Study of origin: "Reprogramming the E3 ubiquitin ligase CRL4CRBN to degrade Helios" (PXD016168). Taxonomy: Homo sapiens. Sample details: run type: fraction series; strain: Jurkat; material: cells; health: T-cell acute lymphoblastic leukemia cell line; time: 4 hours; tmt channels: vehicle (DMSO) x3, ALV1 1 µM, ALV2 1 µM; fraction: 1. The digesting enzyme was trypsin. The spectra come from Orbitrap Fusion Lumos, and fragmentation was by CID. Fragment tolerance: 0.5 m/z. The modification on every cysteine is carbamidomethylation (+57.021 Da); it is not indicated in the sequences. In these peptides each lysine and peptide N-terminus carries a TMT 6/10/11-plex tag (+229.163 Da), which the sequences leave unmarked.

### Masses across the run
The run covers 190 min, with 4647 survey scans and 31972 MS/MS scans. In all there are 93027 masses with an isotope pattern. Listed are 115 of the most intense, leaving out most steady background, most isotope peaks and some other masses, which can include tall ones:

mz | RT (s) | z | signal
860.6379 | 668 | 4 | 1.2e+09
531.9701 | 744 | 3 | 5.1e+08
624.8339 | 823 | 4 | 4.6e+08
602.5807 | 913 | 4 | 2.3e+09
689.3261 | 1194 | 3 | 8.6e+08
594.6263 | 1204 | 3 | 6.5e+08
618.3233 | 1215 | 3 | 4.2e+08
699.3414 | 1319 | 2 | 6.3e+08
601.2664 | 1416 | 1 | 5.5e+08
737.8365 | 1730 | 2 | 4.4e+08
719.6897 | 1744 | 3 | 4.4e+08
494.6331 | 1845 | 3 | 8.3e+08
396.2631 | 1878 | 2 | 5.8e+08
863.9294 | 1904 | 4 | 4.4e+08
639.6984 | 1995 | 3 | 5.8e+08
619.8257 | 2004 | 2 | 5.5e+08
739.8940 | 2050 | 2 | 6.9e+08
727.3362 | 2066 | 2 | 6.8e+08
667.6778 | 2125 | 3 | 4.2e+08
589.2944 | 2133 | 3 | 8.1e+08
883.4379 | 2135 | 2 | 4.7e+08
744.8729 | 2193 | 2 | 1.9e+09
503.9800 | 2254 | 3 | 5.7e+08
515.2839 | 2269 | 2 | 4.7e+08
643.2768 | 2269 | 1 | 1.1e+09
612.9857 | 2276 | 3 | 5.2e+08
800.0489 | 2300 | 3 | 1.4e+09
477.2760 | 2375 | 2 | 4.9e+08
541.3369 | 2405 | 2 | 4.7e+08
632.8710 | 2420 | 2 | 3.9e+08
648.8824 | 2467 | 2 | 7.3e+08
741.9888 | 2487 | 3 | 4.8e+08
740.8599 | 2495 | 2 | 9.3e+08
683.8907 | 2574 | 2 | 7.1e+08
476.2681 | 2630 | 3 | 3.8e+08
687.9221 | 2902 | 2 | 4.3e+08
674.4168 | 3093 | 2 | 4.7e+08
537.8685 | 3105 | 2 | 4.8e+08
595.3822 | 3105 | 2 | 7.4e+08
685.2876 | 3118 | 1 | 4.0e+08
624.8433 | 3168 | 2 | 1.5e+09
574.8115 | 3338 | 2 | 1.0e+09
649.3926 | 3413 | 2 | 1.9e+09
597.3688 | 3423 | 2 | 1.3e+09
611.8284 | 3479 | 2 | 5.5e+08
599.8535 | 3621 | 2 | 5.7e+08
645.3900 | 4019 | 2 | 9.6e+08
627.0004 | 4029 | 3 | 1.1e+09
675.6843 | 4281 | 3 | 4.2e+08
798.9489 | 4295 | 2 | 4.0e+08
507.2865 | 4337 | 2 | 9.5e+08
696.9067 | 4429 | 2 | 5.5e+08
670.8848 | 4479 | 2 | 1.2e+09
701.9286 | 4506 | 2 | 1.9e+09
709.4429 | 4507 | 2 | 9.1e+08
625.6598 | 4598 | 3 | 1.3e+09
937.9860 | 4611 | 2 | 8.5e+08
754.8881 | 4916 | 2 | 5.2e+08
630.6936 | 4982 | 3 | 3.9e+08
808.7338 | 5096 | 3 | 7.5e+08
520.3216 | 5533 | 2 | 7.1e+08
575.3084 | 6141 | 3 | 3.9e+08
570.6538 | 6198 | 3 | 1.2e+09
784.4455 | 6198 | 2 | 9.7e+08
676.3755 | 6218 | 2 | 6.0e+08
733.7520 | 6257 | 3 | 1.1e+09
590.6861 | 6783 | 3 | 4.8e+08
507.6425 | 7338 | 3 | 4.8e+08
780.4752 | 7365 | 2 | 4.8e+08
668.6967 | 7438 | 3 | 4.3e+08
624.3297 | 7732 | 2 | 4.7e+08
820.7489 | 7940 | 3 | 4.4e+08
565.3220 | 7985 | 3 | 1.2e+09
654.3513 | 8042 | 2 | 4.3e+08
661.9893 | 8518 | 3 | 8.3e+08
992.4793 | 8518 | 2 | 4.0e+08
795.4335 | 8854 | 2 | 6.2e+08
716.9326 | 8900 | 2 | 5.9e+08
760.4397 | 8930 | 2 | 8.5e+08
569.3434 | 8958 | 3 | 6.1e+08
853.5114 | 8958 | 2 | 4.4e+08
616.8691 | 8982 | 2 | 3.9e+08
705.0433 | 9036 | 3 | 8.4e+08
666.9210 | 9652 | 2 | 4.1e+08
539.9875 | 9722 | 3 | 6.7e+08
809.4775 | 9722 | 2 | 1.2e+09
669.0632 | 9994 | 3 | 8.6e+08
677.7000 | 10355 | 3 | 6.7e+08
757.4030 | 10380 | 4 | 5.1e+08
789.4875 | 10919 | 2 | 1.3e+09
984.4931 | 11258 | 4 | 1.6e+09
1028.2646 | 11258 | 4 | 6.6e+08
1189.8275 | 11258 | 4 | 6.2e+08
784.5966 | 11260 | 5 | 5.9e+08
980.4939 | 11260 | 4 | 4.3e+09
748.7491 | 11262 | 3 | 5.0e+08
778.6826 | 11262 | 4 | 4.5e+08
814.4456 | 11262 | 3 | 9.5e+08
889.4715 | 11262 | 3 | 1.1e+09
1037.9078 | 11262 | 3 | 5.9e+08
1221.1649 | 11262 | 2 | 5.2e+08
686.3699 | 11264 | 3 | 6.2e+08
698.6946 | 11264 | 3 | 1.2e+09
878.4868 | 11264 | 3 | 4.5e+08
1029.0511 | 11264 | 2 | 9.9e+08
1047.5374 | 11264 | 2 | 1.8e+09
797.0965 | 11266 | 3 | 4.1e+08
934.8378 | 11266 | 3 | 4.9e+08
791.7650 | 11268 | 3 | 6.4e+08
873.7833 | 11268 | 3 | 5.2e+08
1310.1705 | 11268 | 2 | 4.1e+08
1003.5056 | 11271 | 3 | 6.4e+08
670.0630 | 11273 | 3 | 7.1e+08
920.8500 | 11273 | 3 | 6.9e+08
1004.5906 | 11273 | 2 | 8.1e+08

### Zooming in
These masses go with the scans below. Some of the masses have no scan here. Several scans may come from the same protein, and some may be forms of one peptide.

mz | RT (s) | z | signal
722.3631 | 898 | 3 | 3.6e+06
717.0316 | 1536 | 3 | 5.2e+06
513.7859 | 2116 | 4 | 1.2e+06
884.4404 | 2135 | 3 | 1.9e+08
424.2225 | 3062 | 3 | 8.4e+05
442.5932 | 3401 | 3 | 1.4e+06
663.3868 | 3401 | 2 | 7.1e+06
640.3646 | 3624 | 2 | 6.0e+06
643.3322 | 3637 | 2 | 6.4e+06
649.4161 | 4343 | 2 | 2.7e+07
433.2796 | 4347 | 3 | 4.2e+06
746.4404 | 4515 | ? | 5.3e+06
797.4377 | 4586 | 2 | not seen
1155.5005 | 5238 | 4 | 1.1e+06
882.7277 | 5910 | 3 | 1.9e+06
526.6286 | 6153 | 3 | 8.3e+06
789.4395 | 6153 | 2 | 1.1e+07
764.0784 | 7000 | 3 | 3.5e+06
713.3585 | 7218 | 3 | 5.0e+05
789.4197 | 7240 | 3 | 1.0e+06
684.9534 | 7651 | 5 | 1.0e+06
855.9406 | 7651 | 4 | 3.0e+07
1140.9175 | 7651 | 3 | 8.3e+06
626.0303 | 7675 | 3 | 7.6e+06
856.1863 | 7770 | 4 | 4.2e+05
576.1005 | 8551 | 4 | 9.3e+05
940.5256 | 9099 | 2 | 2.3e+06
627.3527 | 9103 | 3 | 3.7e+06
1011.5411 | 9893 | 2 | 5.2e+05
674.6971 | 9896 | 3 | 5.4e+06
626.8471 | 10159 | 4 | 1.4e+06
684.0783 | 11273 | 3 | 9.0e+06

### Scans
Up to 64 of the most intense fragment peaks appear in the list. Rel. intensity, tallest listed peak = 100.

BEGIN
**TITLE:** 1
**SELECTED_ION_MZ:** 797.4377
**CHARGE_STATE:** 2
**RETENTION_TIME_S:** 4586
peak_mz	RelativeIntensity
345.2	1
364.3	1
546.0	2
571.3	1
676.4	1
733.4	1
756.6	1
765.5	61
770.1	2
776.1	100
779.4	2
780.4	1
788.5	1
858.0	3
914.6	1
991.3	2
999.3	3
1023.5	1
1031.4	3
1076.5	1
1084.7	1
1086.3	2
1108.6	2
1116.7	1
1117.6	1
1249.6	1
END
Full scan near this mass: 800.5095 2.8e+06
Fragment assignments: nothing assigned
Leading candidate: AMQTGVTGIM[Oxidation]IAR
Confidence: 0.45
Could also be: AM[Oxidation]QTGVTGIMIAR [0.15]
Too few site-determining ions to place the modification firmly.

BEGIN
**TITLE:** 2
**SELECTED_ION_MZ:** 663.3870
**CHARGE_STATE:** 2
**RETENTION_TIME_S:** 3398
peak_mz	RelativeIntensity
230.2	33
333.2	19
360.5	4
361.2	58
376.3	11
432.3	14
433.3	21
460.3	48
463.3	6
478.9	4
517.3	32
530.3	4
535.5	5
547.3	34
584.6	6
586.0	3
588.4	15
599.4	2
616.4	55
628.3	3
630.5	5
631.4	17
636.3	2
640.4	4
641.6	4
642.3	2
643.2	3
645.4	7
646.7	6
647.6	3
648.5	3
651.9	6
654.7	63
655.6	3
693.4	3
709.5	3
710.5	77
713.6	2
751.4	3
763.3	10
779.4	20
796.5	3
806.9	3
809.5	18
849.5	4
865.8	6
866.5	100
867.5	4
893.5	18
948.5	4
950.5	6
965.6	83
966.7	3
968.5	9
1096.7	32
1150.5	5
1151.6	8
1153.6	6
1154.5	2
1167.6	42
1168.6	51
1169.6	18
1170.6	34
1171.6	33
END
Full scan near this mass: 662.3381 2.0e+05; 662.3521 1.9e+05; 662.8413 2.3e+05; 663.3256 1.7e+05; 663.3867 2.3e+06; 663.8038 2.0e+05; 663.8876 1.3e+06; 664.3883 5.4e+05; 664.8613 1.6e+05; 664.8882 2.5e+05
Fragment assignments: 376.3 y(1) +K, 433.3 y(2) +G, 547.3 y(3) +N, 710.5 y(4) +Y, 809.5 y(5) +V, 866.5 y(6) +G, 965.6 y(7) +V, 361.2 b(1) +M, 460.3 b(2) +V, 517.3 b(3) +G, 616.4 b(4) +V, 779.4 b(5) +Y, 893.5 b(6) +N, 950.5 b(7) +G, 530.3 y(3)-NH3, 693.4 y(4)-NH3, 849.5 y(6)-NH3, 948.5 y(7)-NH3, 333.2 a(1), 432.3 a(2), 588.4 a(4), 751.4 a(5), 654.7 p-H2O²⁺, 867.5 y(6) 13C, 966.7 y(7) 13C
Leading candidate: MVGVYNGK
Confidence: 0.99

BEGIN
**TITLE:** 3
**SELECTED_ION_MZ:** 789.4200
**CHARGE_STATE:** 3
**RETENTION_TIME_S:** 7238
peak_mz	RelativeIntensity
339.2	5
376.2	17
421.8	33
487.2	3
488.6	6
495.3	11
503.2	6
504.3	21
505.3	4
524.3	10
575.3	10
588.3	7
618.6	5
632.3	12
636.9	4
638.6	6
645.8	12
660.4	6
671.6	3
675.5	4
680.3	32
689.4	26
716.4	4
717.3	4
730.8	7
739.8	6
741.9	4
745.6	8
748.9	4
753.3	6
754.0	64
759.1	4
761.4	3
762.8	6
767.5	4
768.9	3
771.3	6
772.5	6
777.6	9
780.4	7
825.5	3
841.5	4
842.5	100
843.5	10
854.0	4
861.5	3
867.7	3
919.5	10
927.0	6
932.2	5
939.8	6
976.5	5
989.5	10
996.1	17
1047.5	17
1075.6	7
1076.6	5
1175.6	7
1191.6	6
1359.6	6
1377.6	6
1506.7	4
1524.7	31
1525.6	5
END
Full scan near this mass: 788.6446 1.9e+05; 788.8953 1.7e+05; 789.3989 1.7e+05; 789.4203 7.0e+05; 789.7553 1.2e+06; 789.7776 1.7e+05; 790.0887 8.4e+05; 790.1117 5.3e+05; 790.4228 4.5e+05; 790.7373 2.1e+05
Fragment assignments: 376.2 y(1) +K, 504.3 y(2) +Q, 632.3 y(3) +Q, 745.6 y(4) +L, 842.5 y(5) +P, 421.8 y(5)²⁺, 989.5 y(6) +F, 495.3 y(6)²⁺, 1191.6 y(8) +DS, 660.4 y(9)²⁺ +Q, 575.3 b(3) +MTL, 919.5 b(6) +SQE, 976.5 b(7) +G, 1047.5 b(8) +A, 524.3 b(8)²⁺, 1175.6 b(9) +Q, 588.3 b(9)²⁺, 645.8 b(10)²⁺ +D, 1377.6 b(11) +S, 689.4 b(11)²⁺, 1524.7 b(12) +F, 762.8 b(12)²⁺, 932.2 b(15)²⁺ +PLQ, 996.1 b(16)²⁺ +Q, 825.5 y(5)-NH3, 636.9 b(10)-H2O²⁺, 1359.6 b(11)-H2O, 680.3 b(11)-H2O²⁺, 1506.7 b(12)-H2O, 754.0 b(12)-H2O²⁺, 505.3 y(2) 13C, 843.5 y(5) 13C, 1525.6 b(12) 13C
Leading candidate: MTLSQEGAQDSFPLQQK
Confidence: 0.99

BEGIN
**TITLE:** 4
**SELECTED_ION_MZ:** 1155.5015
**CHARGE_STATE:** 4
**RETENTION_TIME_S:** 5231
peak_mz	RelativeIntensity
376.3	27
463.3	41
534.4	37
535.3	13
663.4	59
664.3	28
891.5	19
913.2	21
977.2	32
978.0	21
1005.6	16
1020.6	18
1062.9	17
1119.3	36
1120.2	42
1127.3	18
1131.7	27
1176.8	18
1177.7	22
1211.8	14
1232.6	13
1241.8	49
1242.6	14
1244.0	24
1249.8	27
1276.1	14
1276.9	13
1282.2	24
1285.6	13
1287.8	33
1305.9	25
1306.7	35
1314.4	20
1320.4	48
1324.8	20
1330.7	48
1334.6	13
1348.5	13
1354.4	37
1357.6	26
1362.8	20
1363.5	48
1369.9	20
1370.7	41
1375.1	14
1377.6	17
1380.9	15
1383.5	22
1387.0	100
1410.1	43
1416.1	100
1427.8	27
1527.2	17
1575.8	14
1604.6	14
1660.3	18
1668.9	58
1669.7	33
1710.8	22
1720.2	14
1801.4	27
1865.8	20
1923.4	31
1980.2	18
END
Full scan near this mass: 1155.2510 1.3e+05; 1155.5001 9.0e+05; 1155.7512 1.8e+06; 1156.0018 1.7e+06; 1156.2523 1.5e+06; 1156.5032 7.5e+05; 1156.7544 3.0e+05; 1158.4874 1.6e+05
Fragment assignments: 376.3 y(1) +K, 463.3 y(2) +S, 534.4 y(3) +A, 663.4 y(4) +E, 891.5 y(6) +DI, 1020.6 y(7) +E, 1285.6 b(10), 913.2 b(15)²⁺, 977.2 b(17)²⁺ +GA, 1062.9 b(19)²⁺ +GN, 1119.3 b(20)²⁺ +L, 1176.8 b(21)²⁺ +D, 1865.8 y(32)-H2O²⁺, 1604.6 b(13)-H2O, 1005.6 b(18)²⁺ or y(15)²⁺, 1305.9 b(23)²⁺ or y(20)²⁺, 535.3 y(3) 13C, 664.3 y(4) 13C
Leading candidate: SPVNEDNQDGVTHSDGAGNLDEEQDS[Phospho]EGETYEDIEASK
Confidence: 0.55
Could also be: SPVNEDNQDGVTHSDGAGNLDEEQDSEGET[Phospho]YEDIEASK [0.15]
Too few site-determining ions to place the modification firmly.

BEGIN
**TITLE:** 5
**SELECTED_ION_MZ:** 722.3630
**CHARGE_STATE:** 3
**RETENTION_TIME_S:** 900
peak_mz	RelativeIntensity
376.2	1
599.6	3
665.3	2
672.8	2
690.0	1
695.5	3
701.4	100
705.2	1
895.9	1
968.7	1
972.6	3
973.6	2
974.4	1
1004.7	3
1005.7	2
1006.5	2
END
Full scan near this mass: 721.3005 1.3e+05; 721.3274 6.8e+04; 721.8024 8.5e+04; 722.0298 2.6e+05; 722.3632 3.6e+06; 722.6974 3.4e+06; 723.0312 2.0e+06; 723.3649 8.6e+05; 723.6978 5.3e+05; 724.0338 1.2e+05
Fragment assignments: 665.3 y(3) +CEK, 599.6 b(10)²⁺, 672.8 b(11)²⁺ +M[Oxidation], 701.4 b(12)²⁺ +G, 695.5 b(4)-H2O
Leading candidate: TERPSGPGGEM[Oxidation]GVCEK
Confidence: 0.90

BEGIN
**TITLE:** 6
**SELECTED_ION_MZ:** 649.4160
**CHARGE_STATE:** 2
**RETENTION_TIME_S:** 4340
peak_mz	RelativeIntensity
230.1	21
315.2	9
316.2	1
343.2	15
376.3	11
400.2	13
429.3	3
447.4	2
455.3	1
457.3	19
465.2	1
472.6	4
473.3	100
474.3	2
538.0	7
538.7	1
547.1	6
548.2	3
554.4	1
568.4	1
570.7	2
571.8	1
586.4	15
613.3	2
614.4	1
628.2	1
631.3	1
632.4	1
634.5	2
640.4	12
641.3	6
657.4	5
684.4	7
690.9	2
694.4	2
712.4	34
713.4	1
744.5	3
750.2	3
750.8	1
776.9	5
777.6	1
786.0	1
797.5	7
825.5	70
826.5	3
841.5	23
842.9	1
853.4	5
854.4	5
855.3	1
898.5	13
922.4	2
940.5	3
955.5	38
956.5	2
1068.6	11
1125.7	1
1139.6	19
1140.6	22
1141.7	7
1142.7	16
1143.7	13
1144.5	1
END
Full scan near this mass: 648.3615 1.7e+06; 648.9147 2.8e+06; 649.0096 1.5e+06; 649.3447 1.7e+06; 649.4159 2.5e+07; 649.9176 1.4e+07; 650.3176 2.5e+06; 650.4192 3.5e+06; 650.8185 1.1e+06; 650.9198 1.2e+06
Fragment assignments: 376.3 y(1) +K, 473.3 y(2) +P, 586.4 y(3) +L, 657.4 y(4) +A, 744.5 y(5) +S, 841.5 y(6) +P, 898.5 y(7) +G, 955.5 y(8) +G, 343.2 b(1) +L, 400.2 b(2) +G, 457.3 b(3) +G, 554.4 b(4) +P, 641.3 b(5) +S, 712.4 b(6) +A, 825.5 b(7) +L, 694.4 b(6)-H2O, 315.2 a(1), 429.3 a(3), 613.3 a(5), 684.4 a(6), 797.5 a(7), 474.3 y(2) 13C, 713.4 b(6) 13C, 826.5 b(7) 13C, 956.5 y(8) 13C
Leading candidate: LGGPSALPK
Confidence: 0.99

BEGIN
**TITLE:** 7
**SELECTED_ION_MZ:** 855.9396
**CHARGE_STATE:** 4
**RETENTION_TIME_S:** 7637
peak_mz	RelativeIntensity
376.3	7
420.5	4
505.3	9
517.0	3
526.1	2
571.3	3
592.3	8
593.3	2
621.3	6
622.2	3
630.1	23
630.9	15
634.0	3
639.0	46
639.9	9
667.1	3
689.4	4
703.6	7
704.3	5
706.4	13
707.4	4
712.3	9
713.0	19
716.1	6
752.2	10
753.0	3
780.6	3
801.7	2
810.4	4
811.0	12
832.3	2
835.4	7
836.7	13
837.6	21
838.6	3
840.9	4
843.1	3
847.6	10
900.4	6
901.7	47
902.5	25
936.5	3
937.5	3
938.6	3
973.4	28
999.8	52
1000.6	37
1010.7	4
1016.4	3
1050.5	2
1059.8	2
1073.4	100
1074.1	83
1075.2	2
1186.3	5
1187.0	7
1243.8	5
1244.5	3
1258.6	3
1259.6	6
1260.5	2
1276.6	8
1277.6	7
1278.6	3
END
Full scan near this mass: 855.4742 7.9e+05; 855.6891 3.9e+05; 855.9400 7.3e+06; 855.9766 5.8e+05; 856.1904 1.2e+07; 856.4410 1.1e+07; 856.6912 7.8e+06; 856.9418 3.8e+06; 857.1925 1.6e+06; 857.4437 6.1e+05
Fragment assignments: 376.3 y(1) +K, 505.3 y(2) +E, 592.3 y(3) +S, 706.4 y(4) +N, 835.4 y(5) +E, 936.5 y(6) +T, 1050.5 y(7) +N, 1276.6 y(9) +PE, 639.0 y(9)²⁺, 712.3 y(10)²⁺ +F, 752.2 b(13)²⁺, 780.6 b(14)²⁺ +G, 901.7 b(16)²⁺ +IE, 999.8 b(18)²⁺ +PV, 1073.4 b(19)²⁺ +F, 1186.3 b(21)²⁺ +PE, 689.4 y(4)-NH3, 1258.6 y(9)-H2O, 1259.6 y(9)-NH3, 1000.6 y(16)-H2O²⁺, 593.3 y(3) 13C, 707.4 y(4) 13C, 1260.5 y(9)-NH3 13C, 1277.6 y(9) 13C
Leading candidate: DPVQVAAPSDHGVGIEPVFPENTENSEK
Confidence: 0.99

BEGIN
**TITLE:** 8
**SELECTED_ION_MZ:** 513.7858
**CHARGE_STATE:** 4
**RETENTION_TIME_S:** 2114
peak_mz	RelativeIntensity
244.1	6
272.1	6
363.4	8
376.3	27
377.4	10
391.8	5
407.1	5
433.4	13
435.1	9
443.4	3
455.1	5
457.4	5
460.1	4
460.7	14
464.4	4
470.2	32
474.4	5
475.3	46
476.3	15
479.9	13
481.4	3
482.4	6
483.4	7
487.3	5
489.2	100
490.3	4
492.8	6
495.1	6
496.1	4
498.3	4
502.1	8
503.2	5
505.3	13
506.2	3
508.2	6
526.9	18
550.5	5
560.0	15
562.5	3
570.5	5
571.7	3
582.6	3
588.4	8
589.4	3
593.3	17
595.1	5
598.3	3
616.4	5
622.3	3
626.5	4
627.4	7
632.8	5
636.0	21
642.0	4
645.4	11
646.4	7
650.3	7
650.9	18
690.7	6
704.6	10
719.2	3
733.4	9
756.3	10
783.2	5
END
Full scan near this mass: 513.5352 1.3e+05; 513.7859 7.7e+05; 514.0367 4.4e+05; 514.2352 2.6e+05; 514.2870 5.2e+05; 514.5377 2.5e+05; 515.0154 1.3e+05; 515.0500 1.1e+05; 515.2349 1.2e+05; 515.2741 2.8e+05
Fragment assignments: 376.3 y(1) +K, 475.3 y(2) +V, 588.4 y(3) +I, 645.4 y(4) +G, 479.9 y(10)³⁺, 616.4 b(3) +VWT, 636.0 b(8)²⁺, 704.6 b(9)²⁺ +H, 470.2 b(9)³⁺, 489.2 b(10)³⁺ +G, 526.9 b(11)³⁺ +I, 560.0 b(12)³⁺ +V, 487.3 a(2), 476.3 y(2) 13C, 589.4 y(3) 13C
Leading candidate: VWTHCQTQHGIVK
Confidence: 0.99

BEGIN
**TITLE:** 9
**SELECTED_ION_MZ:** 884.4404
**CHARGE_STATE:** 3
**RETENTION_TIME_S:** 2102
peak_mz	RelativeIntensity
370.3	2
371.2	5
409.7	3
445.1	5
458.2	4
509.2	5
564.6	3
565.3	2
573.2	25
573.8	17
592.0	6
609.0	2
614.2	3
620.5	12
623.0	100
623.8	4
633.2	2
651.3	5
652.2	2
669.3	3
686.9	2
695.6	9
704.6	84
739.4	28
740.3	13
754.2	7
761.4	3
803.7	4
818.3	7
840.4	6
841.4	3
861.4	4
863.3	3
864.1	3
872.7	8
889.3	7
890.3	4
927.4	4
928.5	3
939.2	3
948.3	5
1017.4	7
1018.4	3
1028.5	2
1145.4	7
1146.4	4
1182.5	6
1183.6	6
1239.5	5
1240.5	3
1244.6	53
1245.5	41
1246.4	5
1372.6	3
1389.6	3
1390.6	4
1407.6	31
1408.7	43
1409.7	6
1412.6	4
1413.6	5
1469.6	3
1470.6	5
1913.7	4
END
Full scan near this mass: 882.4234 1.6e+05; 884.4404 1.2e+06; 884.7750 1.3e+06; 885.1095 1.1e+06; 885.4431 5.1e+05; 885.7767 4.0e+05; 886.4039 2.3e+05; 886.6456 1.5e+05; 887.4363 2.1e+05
Fragment assignments: 371.2 y(3) +PVR, 458.2 y(4) +S, 739.4 y(7) +PPS, 370.3 y(7)²⁺, 840.4 y(8) +T, 927.4 y(9) +S, 1028.5 y(10) +T, 1182.5 y(12) +PG, 592.0 y(12)²⁺, 620.5 y(13)²⁺ +G, 1407.6 y(15) +PA, 704.6 y(15)²⁺, 761.4 b(4), 818.3 b(5) +G, 889.3 b(6) +A, 1017.4 b(7) +Q, 1145.4 b(8) +Q, 1244.6 b(9) +V, 623.0 b(9)²⁺, 1412.6 b(11) +PA, 1469.6 b(12) +G, 1389.6 y(15)-H2O, 1390.6 y(15)-NH3, 695.6 y(15)-H2O²⁺, 573.2 a(3) or b(8)²⁺, 740.3 y(7) 13C, 841.4 y(8) 13C, 890.3 b(6) 13C, 928.5 y(9) 13C, 1018.4 b(7) 13C, 1146.4 b(8) 13C, 1245.5 b(9) 13C, 1413.6 b(11) 13C
Leading candidate: QENCGAQQVPAGPGTSTPPSSPVR
Confidence: 0.99

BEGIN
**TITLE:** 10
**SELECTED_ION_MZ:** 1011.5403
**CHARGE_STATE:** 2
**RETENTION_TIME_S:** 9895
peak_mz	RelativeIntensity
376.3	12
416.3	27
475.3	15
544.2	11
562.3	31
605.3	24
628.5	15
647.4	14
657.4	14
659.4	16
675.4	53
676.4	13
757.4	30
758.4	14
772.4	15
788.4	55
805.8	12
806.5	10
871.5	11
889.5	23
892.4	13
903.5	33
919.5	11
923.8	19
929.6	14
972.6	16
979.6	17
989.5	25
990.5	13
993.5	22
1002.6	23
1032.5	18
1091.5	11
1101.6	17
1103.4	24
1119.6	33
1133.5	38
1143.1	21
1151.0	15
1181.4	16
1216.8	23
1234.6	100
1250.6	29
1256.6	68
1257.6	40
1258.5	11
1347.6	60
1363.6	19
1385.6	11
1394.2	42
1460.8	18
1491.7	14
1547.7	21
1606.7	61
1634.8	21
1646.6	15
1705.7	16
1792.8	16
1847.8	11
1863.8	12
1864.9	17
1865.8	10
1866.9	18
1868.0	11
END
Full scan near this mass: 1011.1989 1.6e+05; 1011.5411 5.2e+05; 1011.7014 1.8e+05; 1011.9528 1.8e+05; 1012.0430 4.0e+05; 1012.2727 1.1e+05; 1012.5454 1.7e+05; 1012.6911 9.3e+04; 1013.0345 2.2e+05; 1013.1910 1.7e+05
Fragment assignments: 416.3 y(3) +IQR, 659.4 y(5) +QD, 772.4 y(6) +L, 903.5 y(7) +M, 1032.5 y(8) +E, 1133.5 y(9) +T, 1234.6 y(10) +T, 1347.6 y(11) +I, 1460.8 y(12) +L, 1547.7 y(13) +S, 1634.8 y(14) +S, 1705.7 y(15) +A, 475.3 b(3) +SAS, 562.3 b(4) +S, 675.4 b(5) +L, 788.4 b(6) +I, 889.5 b(7) +T, 990.5 b(8) +T, 1119.6 b(9) +E, 1250.6 b(10) +M, 1363.6 b(11) +L, 1491.7 b(12) +Q, 1606.7 b(13) +D, 1847.8 b(15) +IQ, 544.2 b(4)-H2O, 657.4 b(5)-H2O, 871.5 b(7)-H2O, 972.6 b(8)-H2O, 1101.6 b(9)-H2O, 647.4 a(5), 1002.6 p-H2O²⁺, 676.4 b(5) 13C
Leading candidate: SASSLITTEMLQDIQR
Confidence: 0.99

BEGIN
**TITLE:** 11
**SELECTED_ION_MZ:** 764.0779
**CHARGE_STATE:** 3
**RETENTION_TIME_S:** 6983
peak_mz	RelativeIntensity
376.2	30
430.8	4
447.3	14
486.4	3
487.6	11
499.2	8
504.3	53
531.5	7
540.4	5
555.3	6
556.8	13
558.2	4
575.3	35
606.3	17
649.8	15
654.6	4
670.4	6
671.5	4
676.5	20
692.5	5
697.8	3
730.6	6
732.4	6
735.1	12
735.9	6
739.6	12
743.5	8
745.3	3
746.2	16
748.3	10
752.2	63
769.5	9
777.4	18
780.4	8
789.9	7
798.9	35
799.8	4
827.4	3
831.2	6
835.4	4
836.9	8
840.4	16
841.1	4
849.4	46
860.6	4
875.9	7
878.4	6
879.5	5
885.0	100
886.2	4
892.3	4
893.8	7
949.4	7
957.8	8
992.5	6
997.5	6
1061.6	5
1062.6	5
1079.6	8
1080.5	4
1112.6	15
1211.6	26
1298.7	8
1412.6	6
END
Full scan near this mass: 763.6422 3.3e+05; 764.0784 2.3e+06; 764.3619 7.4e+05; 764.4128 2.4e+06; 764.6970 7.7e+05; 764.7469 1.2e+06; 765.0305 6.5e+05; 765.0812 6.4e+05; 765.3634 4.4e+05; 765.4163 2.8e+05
Fragment assignments: 376.2 y(1) +K, 504.3 y(2) +Q, 575.3 y(3) +A, 676.5 y(4) +T, 777.4 y(5) +T, 878.4 y(6) +T, 992.5 y(7) +N, 1079.6 y(8) +S, 540.4 y(8)²⁺, 555.3 b(3) +DPI, 670.4 b(4) +D, 769.5 b(5) +V, 997.5 b(7) +DL, 1112.6 b(8) +D, 556.8 b(8)²⁺, 1211.6 b(9) +V, 606.3 b(9)²⁺, 1298.7 b(10) +S, 649.8 b(10)²⁺, 1412.6 b(11) +N, 486.4 y(2)-H2O, 1061.6 y(8)-H2O, 1062.6 y(8)-NH3, 748.3 b(12)-H2O²⁺, 798.9 b(13)-H2O²⁺, 849.4 b(14)-H2O²⁺, 885.0 b(15)-H2O²⁺, 1080.5 y(8) 13C
Leading candidate: DPIDVDLDVSNTTTAQK
Confidence: 0.99

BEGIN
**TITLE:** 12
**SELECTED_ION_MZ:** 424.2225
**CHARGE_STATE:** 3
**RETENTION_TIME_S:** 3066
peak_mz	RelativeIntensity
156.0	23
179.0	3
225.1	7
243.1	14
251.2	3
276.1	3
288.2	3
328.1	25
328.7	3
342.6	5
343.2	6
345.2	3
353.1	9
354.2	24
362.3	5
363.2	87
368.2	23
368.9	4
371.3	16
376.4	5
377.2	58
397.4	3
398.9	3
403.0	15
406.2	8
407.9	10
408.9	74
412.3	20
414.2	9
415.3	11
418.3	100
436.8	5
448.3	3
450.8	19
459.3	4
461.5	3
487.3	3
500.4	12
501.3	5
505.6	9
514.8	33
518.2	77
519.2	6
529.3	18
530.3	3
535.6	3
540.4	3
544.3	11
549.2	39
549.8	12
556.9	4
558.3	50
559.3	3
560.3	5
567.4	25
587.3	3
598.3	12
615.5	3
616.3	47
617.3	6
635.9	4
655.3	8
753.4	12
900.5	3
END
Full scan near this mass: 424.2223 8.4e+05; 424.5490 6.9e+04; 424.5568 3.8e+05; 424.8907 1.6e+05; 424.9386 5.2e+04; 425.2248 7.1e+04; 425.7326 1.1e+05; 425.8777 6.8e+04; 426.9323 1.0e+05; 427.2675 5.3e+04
Fragment assignments: 156.0 y(1) +H, 243.1 y(2) +S, 518.2 y(4) +FQ, 655.3 y(5) +H, 328.1 y(5)²⁺, 343.2 b(1) +L, 529.3 b(2) +W, 616.3 b(3) +S, 753.4 b(4) +H, 377.2 b(4)²⁺, 900.5 b(5) +F, 450.8 b(5)²⁺, 514.8 b(6)²⁺ +Q, 558.3 b(7)²⁺ +S, 225.1 y(2)-H2O, 353.1 y(3)-H2O, 354.2 y(3)-NH3, 598.3 b(3)-H2O, 368.2 b(4)-H2O²⁺, 549.2 b(7)-H2O²⁺, 418.3 p-H2O³⁺, 519.2 y(4) 13C, 530.3 b(2) 13C, 617.3 b(3) 13C
Leading candidate: LWSHFQSH
Confidence: 0.99

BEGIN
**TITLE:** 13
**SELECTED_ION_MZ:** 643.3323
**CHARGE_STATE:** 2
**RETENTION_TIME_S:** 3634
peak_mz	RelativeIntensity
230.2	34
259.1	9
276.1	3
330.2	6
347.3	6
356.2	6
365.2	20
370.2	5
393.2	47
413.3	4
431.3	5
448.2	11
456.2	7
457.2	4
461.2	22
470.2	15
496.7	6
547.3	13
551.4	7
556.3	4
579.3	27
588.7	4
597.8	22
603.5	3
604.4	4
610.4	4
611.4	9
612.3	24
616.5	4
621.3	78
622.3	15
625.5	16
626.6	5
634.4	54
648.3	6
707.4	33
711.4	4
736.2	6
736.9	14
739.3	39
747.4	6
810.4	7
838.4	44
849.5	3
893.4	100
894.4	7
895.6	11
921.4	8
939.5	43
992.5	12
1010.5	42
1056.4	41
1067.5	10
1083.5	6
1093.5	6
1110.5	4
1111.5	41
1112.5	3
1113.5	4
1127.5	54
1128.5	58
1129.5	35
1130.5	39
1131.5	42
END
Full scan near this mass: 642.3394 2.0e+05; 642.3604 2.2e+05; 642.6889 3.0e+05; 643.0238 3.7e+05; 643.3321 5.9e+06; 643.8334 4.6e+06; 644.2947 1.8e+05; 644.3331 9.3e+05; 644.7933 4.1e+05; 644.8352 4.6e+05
Fragment assignments: 276.1 y(2) +TR, 347.3 y(3) +A, 448.2 y(4) +T, 547.3 y(5) +V, 707.4 y(6) +C, 893.4 y(7) +W, 393.2 b(1) +Y, 579.3 b(2) +W, 739.3 b(3) +C, 838.4 b(4) +V, 939.5 b(5) +T, 1010.5 b(6) +A, 1111.5 b(7) +T, 259.1 y(2)-NH3, 330.2 y(3)-NH3, 431.3 y(4)-NH3, 921.4 b(5)-H2O, 992.5 b(6)-H2O, 1093.5 b(7)-H2O, 365.2 a(1), 551.4 a(2), 711.4 a(3), 810.4 a(4), 1083.5 a(7), 634.4 p-H2O²⁺, 894.4 y(7) 13C, 1112.5 b(7) 13C
Leading candidate: YWCVTATR
Confidence: 0.99

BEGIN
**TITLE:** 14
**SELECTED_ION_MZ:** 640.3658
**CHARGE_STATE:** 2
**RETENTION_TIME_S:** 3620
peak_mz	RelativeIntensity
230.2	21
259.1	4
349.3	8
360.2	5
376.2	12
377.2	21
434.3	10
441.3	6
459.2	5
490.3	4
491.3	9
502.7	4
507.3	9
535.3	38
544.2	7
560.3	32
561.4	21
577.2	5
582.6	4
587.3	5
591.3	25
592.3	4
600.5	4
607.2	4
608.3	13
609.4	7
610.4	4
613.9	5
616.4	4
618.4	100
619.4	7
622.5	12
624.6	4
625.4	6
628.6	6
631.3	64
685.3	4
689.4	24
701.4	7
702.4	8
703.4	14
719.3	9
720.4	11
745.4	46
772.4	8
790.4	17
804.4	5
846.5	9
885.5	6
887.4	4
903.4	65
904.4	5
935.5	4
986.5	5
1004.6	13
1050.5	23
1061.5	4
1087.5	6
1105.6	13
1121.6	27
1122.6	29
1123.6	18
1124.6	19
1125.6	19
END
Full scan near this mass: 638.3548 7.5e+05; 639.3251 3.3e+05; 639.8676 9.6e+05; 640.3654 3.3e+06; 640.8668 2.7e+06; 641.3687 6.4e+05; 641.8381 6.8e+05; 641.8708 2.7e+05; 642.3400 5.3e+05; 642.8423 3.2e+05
Fragment assignments: 490.3 y(4), 577.2 y(5) +S, 745.4 y(7) +PA, 846.5 y(8) +T, 903.4 y(9) +G, 434.3 b(2) +FG, 535.3 b(3) +T, 703.4 b(5) +PA, 790.4 b(6) +S, 1004.6 b(8) +LT, 1105.6 b(9) +T, 259.1 y(2)-NH3, 360.2 y(3)-NH3, 772.4 b(6)-H2O, 986.5 b(8)-H2O, 1087.5 b(9)-H2O, 349.3 a(1), 507.3 a(3), 377.2 y(3) or b(1), 631.3 p-H2O²⁺, 904.4 y(9) 13C
Leading candidate: FGTPASLTTR
Confidence: 0.99

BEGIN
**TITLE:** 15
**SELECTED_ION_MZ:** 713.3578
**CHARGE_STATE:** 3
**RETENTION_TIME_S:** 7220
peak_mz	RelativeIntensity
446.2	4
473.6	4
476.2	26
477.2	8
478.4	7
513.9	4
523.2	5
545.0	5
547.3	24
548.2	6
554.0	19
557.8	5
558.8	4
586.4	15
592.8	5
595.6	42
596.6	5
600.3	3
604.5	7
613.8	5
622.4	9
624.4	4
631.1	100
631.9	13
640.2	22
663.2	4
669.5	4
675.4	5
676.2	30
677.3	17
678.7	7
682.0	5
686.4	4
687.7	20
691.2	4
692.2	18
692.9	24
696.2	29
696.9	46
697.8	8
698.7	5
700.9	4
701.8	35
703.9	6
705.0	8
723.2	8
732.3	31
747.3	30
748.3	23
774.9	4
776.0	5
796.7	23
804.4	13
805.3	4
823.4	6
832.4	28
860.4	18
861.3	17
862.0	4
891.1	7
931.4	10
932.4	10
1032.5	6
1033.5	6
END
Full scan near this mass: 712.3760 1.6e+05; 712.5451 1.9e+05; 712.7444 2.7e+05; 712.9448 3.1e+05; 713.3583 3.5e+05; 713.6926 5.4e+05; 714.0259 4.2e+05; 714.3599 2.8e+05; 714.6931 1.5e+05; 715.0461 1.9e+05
Fragment assignments: nothing assigned
Leading candidate: unassigned

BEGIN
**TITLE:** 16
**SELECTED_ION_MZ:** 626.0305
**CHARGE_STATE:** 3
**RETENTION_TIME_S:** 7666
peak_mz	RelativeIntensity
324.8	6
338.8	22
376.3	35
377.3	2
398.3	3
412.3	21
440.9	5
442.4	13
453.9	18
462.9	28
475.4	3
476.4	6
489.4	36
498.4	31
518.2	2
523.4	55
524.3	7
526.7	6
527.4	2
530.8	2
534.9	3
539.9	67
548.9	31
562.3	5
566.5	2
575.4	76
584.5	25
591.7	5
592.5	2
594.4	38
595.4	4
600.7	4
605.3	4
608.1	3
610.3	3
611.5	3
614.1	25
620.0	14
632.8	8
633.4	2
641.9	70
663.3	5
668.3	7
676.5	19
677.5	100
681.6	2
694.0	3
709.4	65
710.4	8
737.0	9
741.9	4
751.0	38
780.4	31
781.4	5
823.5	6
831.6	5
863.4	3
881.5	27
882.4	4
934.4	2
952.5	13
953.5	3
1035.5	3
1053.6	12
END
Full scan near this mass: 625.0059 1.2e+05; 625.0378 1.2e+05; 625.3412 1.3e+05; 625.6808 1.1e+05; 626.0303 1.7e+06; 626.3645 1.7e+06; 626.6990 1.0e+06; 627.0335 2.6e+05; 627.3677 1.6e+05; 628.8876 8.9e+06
Fragment assignments: 376.3 y(1) +K, 523.4 y(2) +F, 594.4 y(3) +A, 709.4 y(4) +D, 780.4 y(5) +A, 881.5 y(6) +T, 952.5 y(7) +A, 1053.6 y(8) +T, 527.4 y(8)²⁺, 442.4 b(2) +VI, 676.5 b(4) +PH, 338.8 b(4)²⁺, 823.5 b(5) +F, 412.3 b(5)²⁺, 462.9 b(6)²⁺ +T, 498.4 b(7)²⁺ +A, 548.9 b(8)²⁺ +T, 584.5 b(9)²⁺ +A, 641.9 b(10)²⁺ +D, 677.5 b(11)²⁺ +A, 751.0 b(12)²⁺ +F, 1035.5 y(8)-H2O, 453.9 b(6)-H2O²⁺, 489.4 b(7)-H2O²⁺, 539.9 b(8)-H2O²⁺, 575.4 b(9)-H2O²⁺, 620.0 p-H2O³⁺, 377.3 y(1) 13C, 524.3 y(2) 13C, 595.4 y(3) 13C, 710.4 y(4) 13C, 781.4 y(5) 13C, 882.4 y(6) 13C, 953.5 y(7) 13C
Leading candidate: VIPHFTATADAFK
Confidence: 0.99

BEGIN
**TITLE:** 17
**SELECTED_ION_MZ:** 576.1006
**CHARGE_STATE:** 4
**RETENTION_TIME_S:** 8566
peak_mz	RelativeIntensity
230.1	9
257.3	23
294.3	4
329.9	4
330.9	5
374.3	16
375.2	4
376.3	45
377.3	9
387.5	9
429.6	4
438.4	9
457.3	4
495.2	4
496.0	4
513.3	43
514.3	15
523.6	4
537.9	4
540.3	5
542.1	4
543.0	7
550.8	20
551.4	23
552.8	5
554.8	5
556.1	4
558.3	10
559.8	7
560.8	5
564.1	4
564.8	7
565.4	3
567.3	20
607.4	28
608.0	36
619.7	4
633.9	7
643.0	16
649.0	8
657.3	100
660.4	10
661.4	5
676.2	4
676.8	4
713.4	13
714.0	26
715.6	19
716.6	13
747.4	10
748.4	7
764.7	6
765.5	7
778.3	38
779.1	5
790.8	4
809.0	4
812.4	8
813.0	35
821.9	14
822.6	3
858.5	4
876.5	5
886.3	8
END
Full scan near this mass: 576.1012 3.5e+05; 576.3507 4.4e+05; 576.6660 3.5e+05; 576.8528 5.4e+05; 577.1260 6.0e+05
Fragment assignments: 376.3 y(1) +K, 513.3 y(2) +H, 257.3 y(2)²⁺, 660.4 y(3) +F, 747.4 y(4) +S, 374.3 y(4)²⁺, 876.5 y(5) +E, 387.5 b(3)²⁺ +KVS, 550.8 b(6)²⁺ +PTE, 607.4 b(7)²⁺ +I, 657.3 b(8)²⁺ +V, 713.4 b(9)²⁺ +L, 778.3 b(10)²⁺ +E, 821.9 b(11)²⁺ +S, 643.0 b(13)³⁺ +FH, 886.3 b(12)-H2O²⁺, 377.3 y(1) 13C, 514.3 y(2) 13C, 661.4 y(3) 13C
Leading candidate: KVSPTEIVLESFHK
Confidence: 0.99

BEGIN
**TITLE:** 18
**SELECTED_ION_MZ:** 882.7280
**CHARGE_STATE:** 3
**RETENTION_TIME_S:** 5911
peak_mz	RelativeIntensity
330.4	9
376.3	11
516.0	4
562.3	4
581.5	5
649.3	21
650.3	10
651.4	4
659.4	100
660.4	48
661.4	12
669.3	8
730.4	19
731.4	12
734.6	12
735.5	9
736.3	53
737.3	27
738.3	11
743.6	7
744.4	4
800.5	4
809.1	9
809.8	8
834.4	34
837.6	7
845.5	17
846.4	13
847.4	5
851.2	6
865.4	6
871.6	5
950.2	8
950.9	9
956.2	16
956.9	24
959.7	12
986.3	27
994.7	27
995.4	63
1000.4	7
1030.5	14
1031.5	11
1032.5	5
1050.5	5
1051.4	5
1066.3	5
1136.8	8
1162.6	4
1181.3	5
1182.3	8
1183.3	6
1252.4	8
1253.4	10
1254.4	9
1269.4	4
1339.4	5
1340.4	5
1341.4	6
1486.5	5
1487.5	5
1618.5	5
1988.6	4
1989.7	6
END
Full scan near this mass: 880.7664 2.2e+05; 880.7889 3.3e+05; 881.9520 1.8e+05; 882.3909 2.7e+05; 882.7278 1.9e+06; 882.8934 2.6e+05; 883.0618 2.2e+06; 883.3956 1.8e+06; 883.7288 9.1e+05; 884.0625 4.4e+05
Fragment assignments: 376.3 y(1) +K, 562.3 y(2) +W, 659.4 y(3) +P, 330.4 y(3)²⁺, 730.4 y(4) +A, 845.5 y(5) +D, 1030.5 y(7) +GQ, 516.0 y(7)²⁺, 581.5 y(8)²⁺ +M, 956.2 y(15)²⁺, 649.3 b(4), 736.3 b(5) +S, 1050.5 b(8) +PGC, 809.1 b(13)²⁺, 837.6 b(14)²⁺ +G, 994.7 b(17)²⁺ +QDA, 650.3 b(4) 13C, 660.4 y(3) 13C, 731.4 y(4) 13C, 737.3 b(5) 13C, 1031.5 y(7) 13C
Leading candidate: TCSASPGCCGSMMGQDAPWK
Confidence: 0.99

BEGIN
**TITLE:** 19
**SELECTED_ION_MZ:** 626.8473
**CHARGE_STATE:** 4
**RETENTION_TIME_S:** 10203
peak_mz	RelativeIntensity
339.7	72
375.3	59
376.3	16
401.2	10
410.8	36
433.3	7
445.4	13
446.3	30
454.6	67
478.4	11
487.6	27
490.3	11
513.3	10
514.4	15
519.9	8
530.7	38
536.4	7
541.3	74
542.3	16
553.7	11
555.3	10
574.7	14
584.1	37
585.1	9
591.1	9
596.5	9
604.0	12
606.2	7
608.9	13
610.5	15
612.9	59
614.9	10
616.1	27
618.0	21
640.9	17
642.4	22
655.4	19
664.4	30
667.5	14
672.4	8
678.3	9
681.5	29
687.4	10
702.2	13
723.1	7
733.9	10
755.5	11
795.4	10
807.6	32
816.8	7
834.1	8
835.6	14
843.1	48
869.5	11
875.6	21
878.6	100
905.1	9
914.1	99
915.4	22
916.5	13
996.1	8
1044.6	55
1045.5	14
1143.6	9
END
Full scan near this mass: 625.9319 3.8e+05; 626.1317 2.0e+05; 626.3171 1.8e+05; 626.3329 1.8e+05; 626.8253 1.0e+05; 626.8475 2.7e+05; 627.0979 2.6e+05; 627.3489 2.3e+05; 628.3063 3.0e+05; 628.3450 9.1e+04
Fragment assignments: 401.2 y(3) +LLR, 514.4 y(4) +L, 642.4 y(5) +Q, 755.5 y(6) +L, 915.4 y(7) +C, 1044.6 y(8) +E, 1143.6 y(9) +V, 640.9 y(10)²⁺ +H, 733.9 y(12)²⁺ +AD, 807.6 y(13)²⁺ +F, 843.1 y(14)²⁺ +A, 878.6 y(15)²⁺ +A, 914.1 y(16)²⁺ +A, 541.3 b(3) +TPL, 678.3 b(4) +H, 339.7 b(4)²⁺, 375.3 b(5)²⁺ +A, 410.8 b(6)²⁺ +A, 446.3 b(7)²⁺ +A, 519.9 b(8)²⁺ +F, 555.3 b(9)²⁺ +A, 612.9 b(10)²⁺ +D, 681.5 b(11)²⁺ +H, 454.6 b(11)³⁺, 795.4 b(13)²⁺ +VE, 530.7 b(13)³⁺, 875.6 b(14)²⁺ +C, 584.1 b(14)³⁺, 996.1 b(16)²⁺ +LQ, 664.4 b(16)³⁺, 702.2 b(17)³⁺ +L, 672.4 b(11)-H2O²⁺, 513.3 a(3), 542.3 b(3) 13C, 916.5 y(7) 13C, 1045.5 y(8) 13C
Leading candidate: TPLHAAAFADHVECLQLLLR
Confidence: 0.99

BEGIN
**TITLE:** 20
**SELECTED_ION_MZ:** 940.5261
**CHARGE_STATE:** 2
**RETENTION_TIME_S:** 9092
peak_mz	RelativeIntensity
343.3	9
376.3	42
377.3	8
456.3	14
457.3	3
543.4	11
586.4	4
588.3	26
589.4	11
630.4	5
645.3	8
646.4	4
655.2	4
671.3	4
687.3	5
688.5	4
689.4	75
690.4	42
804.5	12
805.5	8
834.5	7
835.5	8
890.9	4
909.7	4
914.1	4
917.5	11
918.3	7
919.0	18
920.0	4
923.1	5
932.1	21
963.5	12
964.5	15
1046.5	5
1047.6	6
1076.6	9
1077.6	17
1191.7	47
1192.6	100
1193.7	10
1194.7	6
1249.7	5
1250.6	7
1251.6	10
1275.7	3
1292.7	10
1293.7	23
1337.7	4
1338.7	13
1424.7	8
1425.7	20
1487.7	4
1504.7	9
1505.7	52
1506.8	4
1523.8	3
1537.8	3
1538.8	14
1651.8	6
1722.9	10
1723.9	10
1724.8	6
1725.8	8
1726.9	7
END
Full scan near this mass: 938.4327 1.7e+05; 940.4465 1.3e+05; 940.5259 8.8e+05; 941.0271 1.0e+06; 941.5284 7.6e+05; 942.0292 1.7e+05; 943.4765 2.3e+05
Fragment assignments: 376.3 y(1) +K, 588.3 y(3) +PD, 689.4 y(4) +T, 804.5 y(5) +D, 917.5 y(6) +I, 1046.5 y(7) +E, 1250.6 y(9) +GF, 1337.7 y(10) +S, 1424.7 y(11) +S, 1537.8 y(12) +L, 343.3 b(1) +L, 456.3 b(2) +L, 543.4 b(3) +S, 630.4 b(4) +S, 687.3 b(5) +G, 834.5 b(6) +F, 963.5 b(7) +E, 1076.6 b(8) +I, 1191.7 b(9) +D, 1292.7 b(10) +T, 1504.7 b(12) +PD, 671.3 y(4)-H2O, 1275.7 b(10)-NH3, 1487.7 b(12)-NH3, 377.3 y(1) 13C, 457.3 b(2) 13C, 589.4 y(3) 13C, 690.4 y(4) 13C, 918.3 y(6) 13C
Leading candidate: LLSSGFEIDTPDK
Confidence: 0.99

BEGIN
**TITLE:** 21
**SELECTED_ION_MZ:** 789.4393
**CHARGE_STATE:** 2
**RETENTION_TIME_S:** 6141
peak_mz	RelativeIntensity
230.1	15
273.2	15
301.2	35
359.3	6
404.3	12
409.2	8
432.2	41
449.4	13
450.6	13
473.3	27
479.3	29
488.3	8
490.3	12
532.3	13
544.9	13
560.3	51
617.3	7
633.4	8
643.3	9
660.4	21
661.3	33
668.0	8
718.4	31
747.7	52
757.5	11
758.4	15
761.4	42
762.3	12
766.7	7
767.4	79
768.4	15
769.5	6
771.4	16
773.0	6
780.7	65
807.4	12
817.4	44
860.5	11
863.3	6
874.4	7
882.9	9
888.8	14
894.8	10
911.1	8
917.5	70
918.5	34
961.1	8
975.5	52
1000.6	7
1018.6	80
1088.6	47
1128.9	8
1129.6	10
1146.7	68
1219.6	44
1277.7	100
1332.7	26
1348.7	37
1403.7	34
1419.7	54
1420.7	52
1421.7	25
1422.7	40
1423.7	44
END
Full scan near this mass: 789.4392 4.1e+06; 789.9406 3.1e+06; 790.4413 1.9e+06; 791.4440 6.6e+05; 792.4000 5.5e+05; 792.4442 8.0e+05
Fragment assignments: 359.3 y(3) +IAR, 490.3 y(4) +M, 660.4 y(6) +GI, 761.4 y(7) +T, 860.5 y(8) +V, 917.5 y(9) +G, 1018.6 y(10) +T, 1146.7 y(11) +Q, 1277.7 y(12) +M, 301.2 b(1) +A, 432.2 b(2) +M, 560.3 b(3) +Q, 661.3 b(4) +T, 718.4 b(5) +G, 817.4 b(6) +V, 975.5 b(8) +TG, 1088.6 b(9) +I, 1219.6 b(10) +M, 1332.7 b(11) +I, 1403.7 b(12) +A, 473.3 y(4)-NH3, 1000.6 y(10)-H2O, 1129.6 y(11)-NH3, 273.2 a(1), 404.3 a(2), 532.3 a(3), 633.4 a(4), 643.3 b(4)-H2O or y(6)-NH3, 780.7 p-H2O²⁺, 762.3 y(7) 13C
Leading candidate: AMQTGVTGIMIAR
Confidence: 0.99

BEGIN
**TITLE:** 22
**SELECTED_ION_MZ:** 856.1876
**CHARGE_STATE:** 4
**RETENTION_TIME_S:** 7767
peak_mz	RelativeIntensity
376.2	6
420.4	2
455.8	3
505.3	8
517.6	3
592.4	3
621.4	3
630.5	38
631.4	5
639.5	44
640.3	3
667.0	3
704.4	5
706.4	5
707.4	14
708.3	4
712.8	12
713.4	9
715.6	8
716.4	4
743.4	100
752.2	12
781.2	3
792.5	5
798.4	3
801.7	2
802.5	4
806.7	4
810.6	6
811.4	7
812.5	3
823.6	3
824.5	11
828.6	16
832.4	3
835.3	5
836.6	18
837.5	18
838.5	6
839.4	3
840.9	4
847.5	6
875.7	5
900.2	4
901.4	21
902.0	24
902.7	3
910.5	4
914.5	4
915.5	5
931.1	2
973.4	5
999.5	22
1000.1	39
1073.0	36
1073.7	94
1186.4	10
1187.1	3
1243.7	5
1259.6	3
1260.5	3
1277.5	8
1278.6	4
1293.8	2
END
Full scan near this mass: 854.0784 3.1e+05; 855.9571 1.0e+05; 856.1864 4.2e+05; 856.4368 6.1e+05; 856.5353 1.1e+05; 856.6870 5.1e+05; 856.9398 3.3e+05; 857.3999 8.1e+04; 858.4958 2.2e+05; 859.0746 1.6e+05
Compared with scan 7, the neutral mass is about 0.99 Da heavier. Shared peaks include that scan's b(19)²⁺, b(21)²⁺, y(1), y(2), y(3), y(4), y(5) and y(9)²⁺.
Fragment assignments: 376.2 y(1) +K, 505.3 y(2) +E, 592.4 y(3) +S, 706.4 y(4) +N, 835.3 y(5) +E, 1277.5 y(9), 639.5 y(9)²⁺, 712.8 y(10)²⁺ +F, 910.5 b(7), 752.2 b(13)²⁺, 836.6 b(15)²⁺ +GI, 901.4 b(16)²⁺ +E, 999.5 b(18)²⁺ +PV, 1073.0 b(19)²⁺ +F, 1186.4 b(21)²⁺ +PE, 1243.7 b(22)²⁺ +N[Deamidated], 1259.6 y(9)-H2O, 1260.5 y(9)-H2O 13C, 1278.6 y(9) 13C
Leading candidate: DPVQVAAPSDHGVGIEPVFPEN[Deamidated]TENSEK
Confidence: 0.65
Could also be: DPVQVAAPSDHGVGIEPVFPENTEN[Deamidated]SEK [0.25]
Too few site-determining ions to place the modification firmly.

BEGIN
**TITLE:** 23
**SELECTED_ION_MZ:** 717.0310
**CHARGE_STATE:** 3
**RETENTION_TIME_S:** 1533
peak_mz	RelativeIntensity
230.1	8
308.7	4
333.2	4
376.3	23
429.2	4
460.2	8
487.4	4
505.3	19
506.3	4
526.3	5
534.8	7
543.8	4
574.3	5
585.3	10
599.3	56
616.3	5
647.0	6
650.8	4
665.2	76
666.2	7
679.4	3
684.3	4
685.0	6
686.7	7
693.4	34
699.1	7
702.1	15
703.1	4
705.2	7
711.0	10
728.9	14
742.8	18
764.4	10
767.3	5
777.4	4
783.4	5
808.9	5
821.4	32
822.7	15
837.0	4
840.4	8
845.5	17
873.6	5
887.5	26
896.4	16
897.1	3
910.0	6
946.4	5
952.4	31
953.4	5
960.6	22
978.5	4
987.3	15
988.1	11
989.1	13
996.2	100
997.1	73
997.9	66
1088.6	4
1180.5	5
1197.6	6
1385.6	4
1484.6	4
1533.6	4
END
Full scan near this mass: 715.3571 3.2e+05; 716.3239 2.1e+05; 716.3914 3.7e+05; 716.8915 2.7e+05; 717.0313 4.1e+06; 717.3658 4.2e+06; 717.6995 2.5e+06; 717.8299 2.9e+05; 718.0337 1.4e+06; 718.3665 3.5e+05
Fragment assignments: 376.3 y(1) +K, 505.3 y(2) +E, 333.2 y(3)²⁺ +C, 764.4 y(4) +V, 821.4 y(5) +G, 952.4 y(6) +M, 647.0 y(10)²⁺, 1533.6 y(13) +PSG, 767.3 y(13)²⁺, 845.5 y(14)²⁺ +R, 910.0 y(15)²⁺ +E, 460.2 b(2) +TE, 616.3 b(3) +R, 308.7 b(3)²⁺, 429.2 b(6)²⁺ +PSG, 534.8 b(9)²⁺ +PGG, 1197.6 b(10) +E, 599.3 b(10)²⁺, 1385.6 b(12) +MG, 693.4 b(12)²⁺, 1484.6 b(13) +V, 742.8 b(13)²⁺, 822.7 b(14)²⁺ +C, 887.5 b(15)²⁺ +E, 783.4 b(5)-NH3, 840.4 b(6)-NH3, 1180.5 b(10)-NH3, 684.3 b(12)-H2O²⁺, 665.2 b(11)²⁺ or y(3), 711.0 p-H2O³⁺, 953.4 y(6) 13C
Leading candidate: TERPSGPGGEMGVCEK
Confidence: 0.99

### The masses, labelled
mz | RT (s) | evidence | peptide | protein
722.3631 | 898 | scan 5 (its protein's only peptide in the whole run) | TERPSGPGGEM[Oxidation]GVCEK | TRIM27 (rests on one peptide)
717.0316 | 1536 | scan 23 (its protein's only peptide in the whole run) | TERPSGPGGEMGVCEK | TRIM27 (rests on one peptide)
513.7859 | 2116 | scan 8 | VWTHCQTQHGIVK | ZBTB21
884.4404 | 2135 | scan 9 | QENCGAQQVPAGPGTSTPPSSPVR | DUS3L
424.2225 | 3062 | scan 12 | LWSHFQSH | ZBTB21
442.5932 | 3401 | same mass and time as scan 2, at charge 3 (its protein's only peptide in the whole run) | MVGVYNGK | RPS15 (rests on one peptide)
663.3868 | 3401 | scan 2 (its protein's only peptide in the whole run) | MVGVYNGK | RPS15 (rests on one peptide)
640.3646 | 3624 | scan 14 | FGTPASLTTR | FYB1
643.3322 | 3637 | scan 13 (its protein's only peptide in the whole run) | YWCVTATR | ZBED1 (rests on one peptide)
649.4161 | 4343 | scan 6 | LGGPSALPK | LRRC58
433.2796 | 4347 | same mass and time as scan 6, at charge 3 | LGGPSALPK | LRRC58
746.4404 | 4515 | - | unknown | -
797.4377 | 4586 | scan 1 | AMQTGVTGIM[Oxidation]IAR (only a guess) | DUS3L, if the peptide is right
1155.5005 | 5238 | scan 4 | SPVNEDNQDGVTHSDGAGNLDEEQDS[Phospho]EGETYEDIEASK (uncertain) | FYB1, if the peptide is right
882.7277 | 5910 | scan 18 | TCSASPGCCGSMMGQDAPWK | ITPK1
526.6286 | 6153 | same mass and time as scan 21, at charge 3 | AMQTGVTGIMIAR | DUS3L
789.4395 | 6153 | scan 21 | AMQTGVTGIMIAR | DUS3L
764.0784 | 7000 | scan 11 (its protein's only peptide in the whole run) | DPIDVDLDVSNTTTAQK | PML (rests on one peptide)
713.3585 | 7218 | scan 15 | unknown | -
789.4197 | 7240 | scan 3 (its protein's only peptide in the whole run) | MTLSQEGAQDSFPLQQK | CDC6 (rests on one peptide)
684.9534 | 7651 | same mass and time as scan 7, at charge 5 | DPVQVAAPSDHGVGIEPVFPENTENSEK | TPP2
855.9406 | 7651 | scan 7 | DPVQVAAPSDHGVGIEPVFPENTENSEK | TPP2
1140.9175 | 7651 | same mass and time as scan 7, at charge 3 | DPVQVAAPSDHGVGIEPVFPENTENSEK | TPP2
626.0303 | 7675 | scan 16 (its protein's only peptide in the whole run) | VIPHFTATADAFK | PDIA5 (rests on one peptide)
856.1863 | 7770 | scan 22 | DPVQVAAPSDHGVGIEPVFPEN[Deamidated]TENSEK (site uncertain) | TPP2
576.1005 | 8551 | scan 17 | KVSPTEIVLESFHK | NPAT
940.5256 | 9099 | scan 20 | LLSSGFEIDTPDK | ANKRD44
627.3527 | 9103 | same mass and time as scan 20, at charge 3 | LLSSGFEIDTPDK | ANKRD44
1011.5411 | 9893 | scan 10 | SASSLITTEMLQDIQR | NPAT
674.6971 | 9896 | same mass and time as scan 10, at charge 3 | SASSLITTEMLQDIQR | NPAT
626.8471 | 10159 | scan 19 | TPLHAAAFADHVECLQLLLR | ANKRD44
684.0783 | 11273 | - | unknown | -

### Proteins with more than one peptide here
- Scans 8 and 12: 2 peptides of Zinc finger and BTB domain-containing protein 21 (ZBTB21, Q9ULJ3). These scans cover residues 590-602 and 952-959 of its 1066 residues.
- Scans 9 and 21: 2 peptides of tRNA-dihydrouridine(47) synthase [NAD(P)(+)]-like (DUS3L, Q96G46). These scans cover residues 257-280 and 509-521 of its 650 residues. Scan 1 may belong here too.
- Scans 10 and 17: 2 peptides of Protein NPAT (NPAT, Q14207). These scans cover residues 1149-1162 and 1237-1252 of its 1427 residues.
- Scans 19 and 20: 2 peptides of Serine/threonine-protein phosphatase 6 regulatory ankyrin repeat subunit B (ANKRD44, Q8N8A2). These scans cover residues 391-403 and 841-860 of its 993 residues.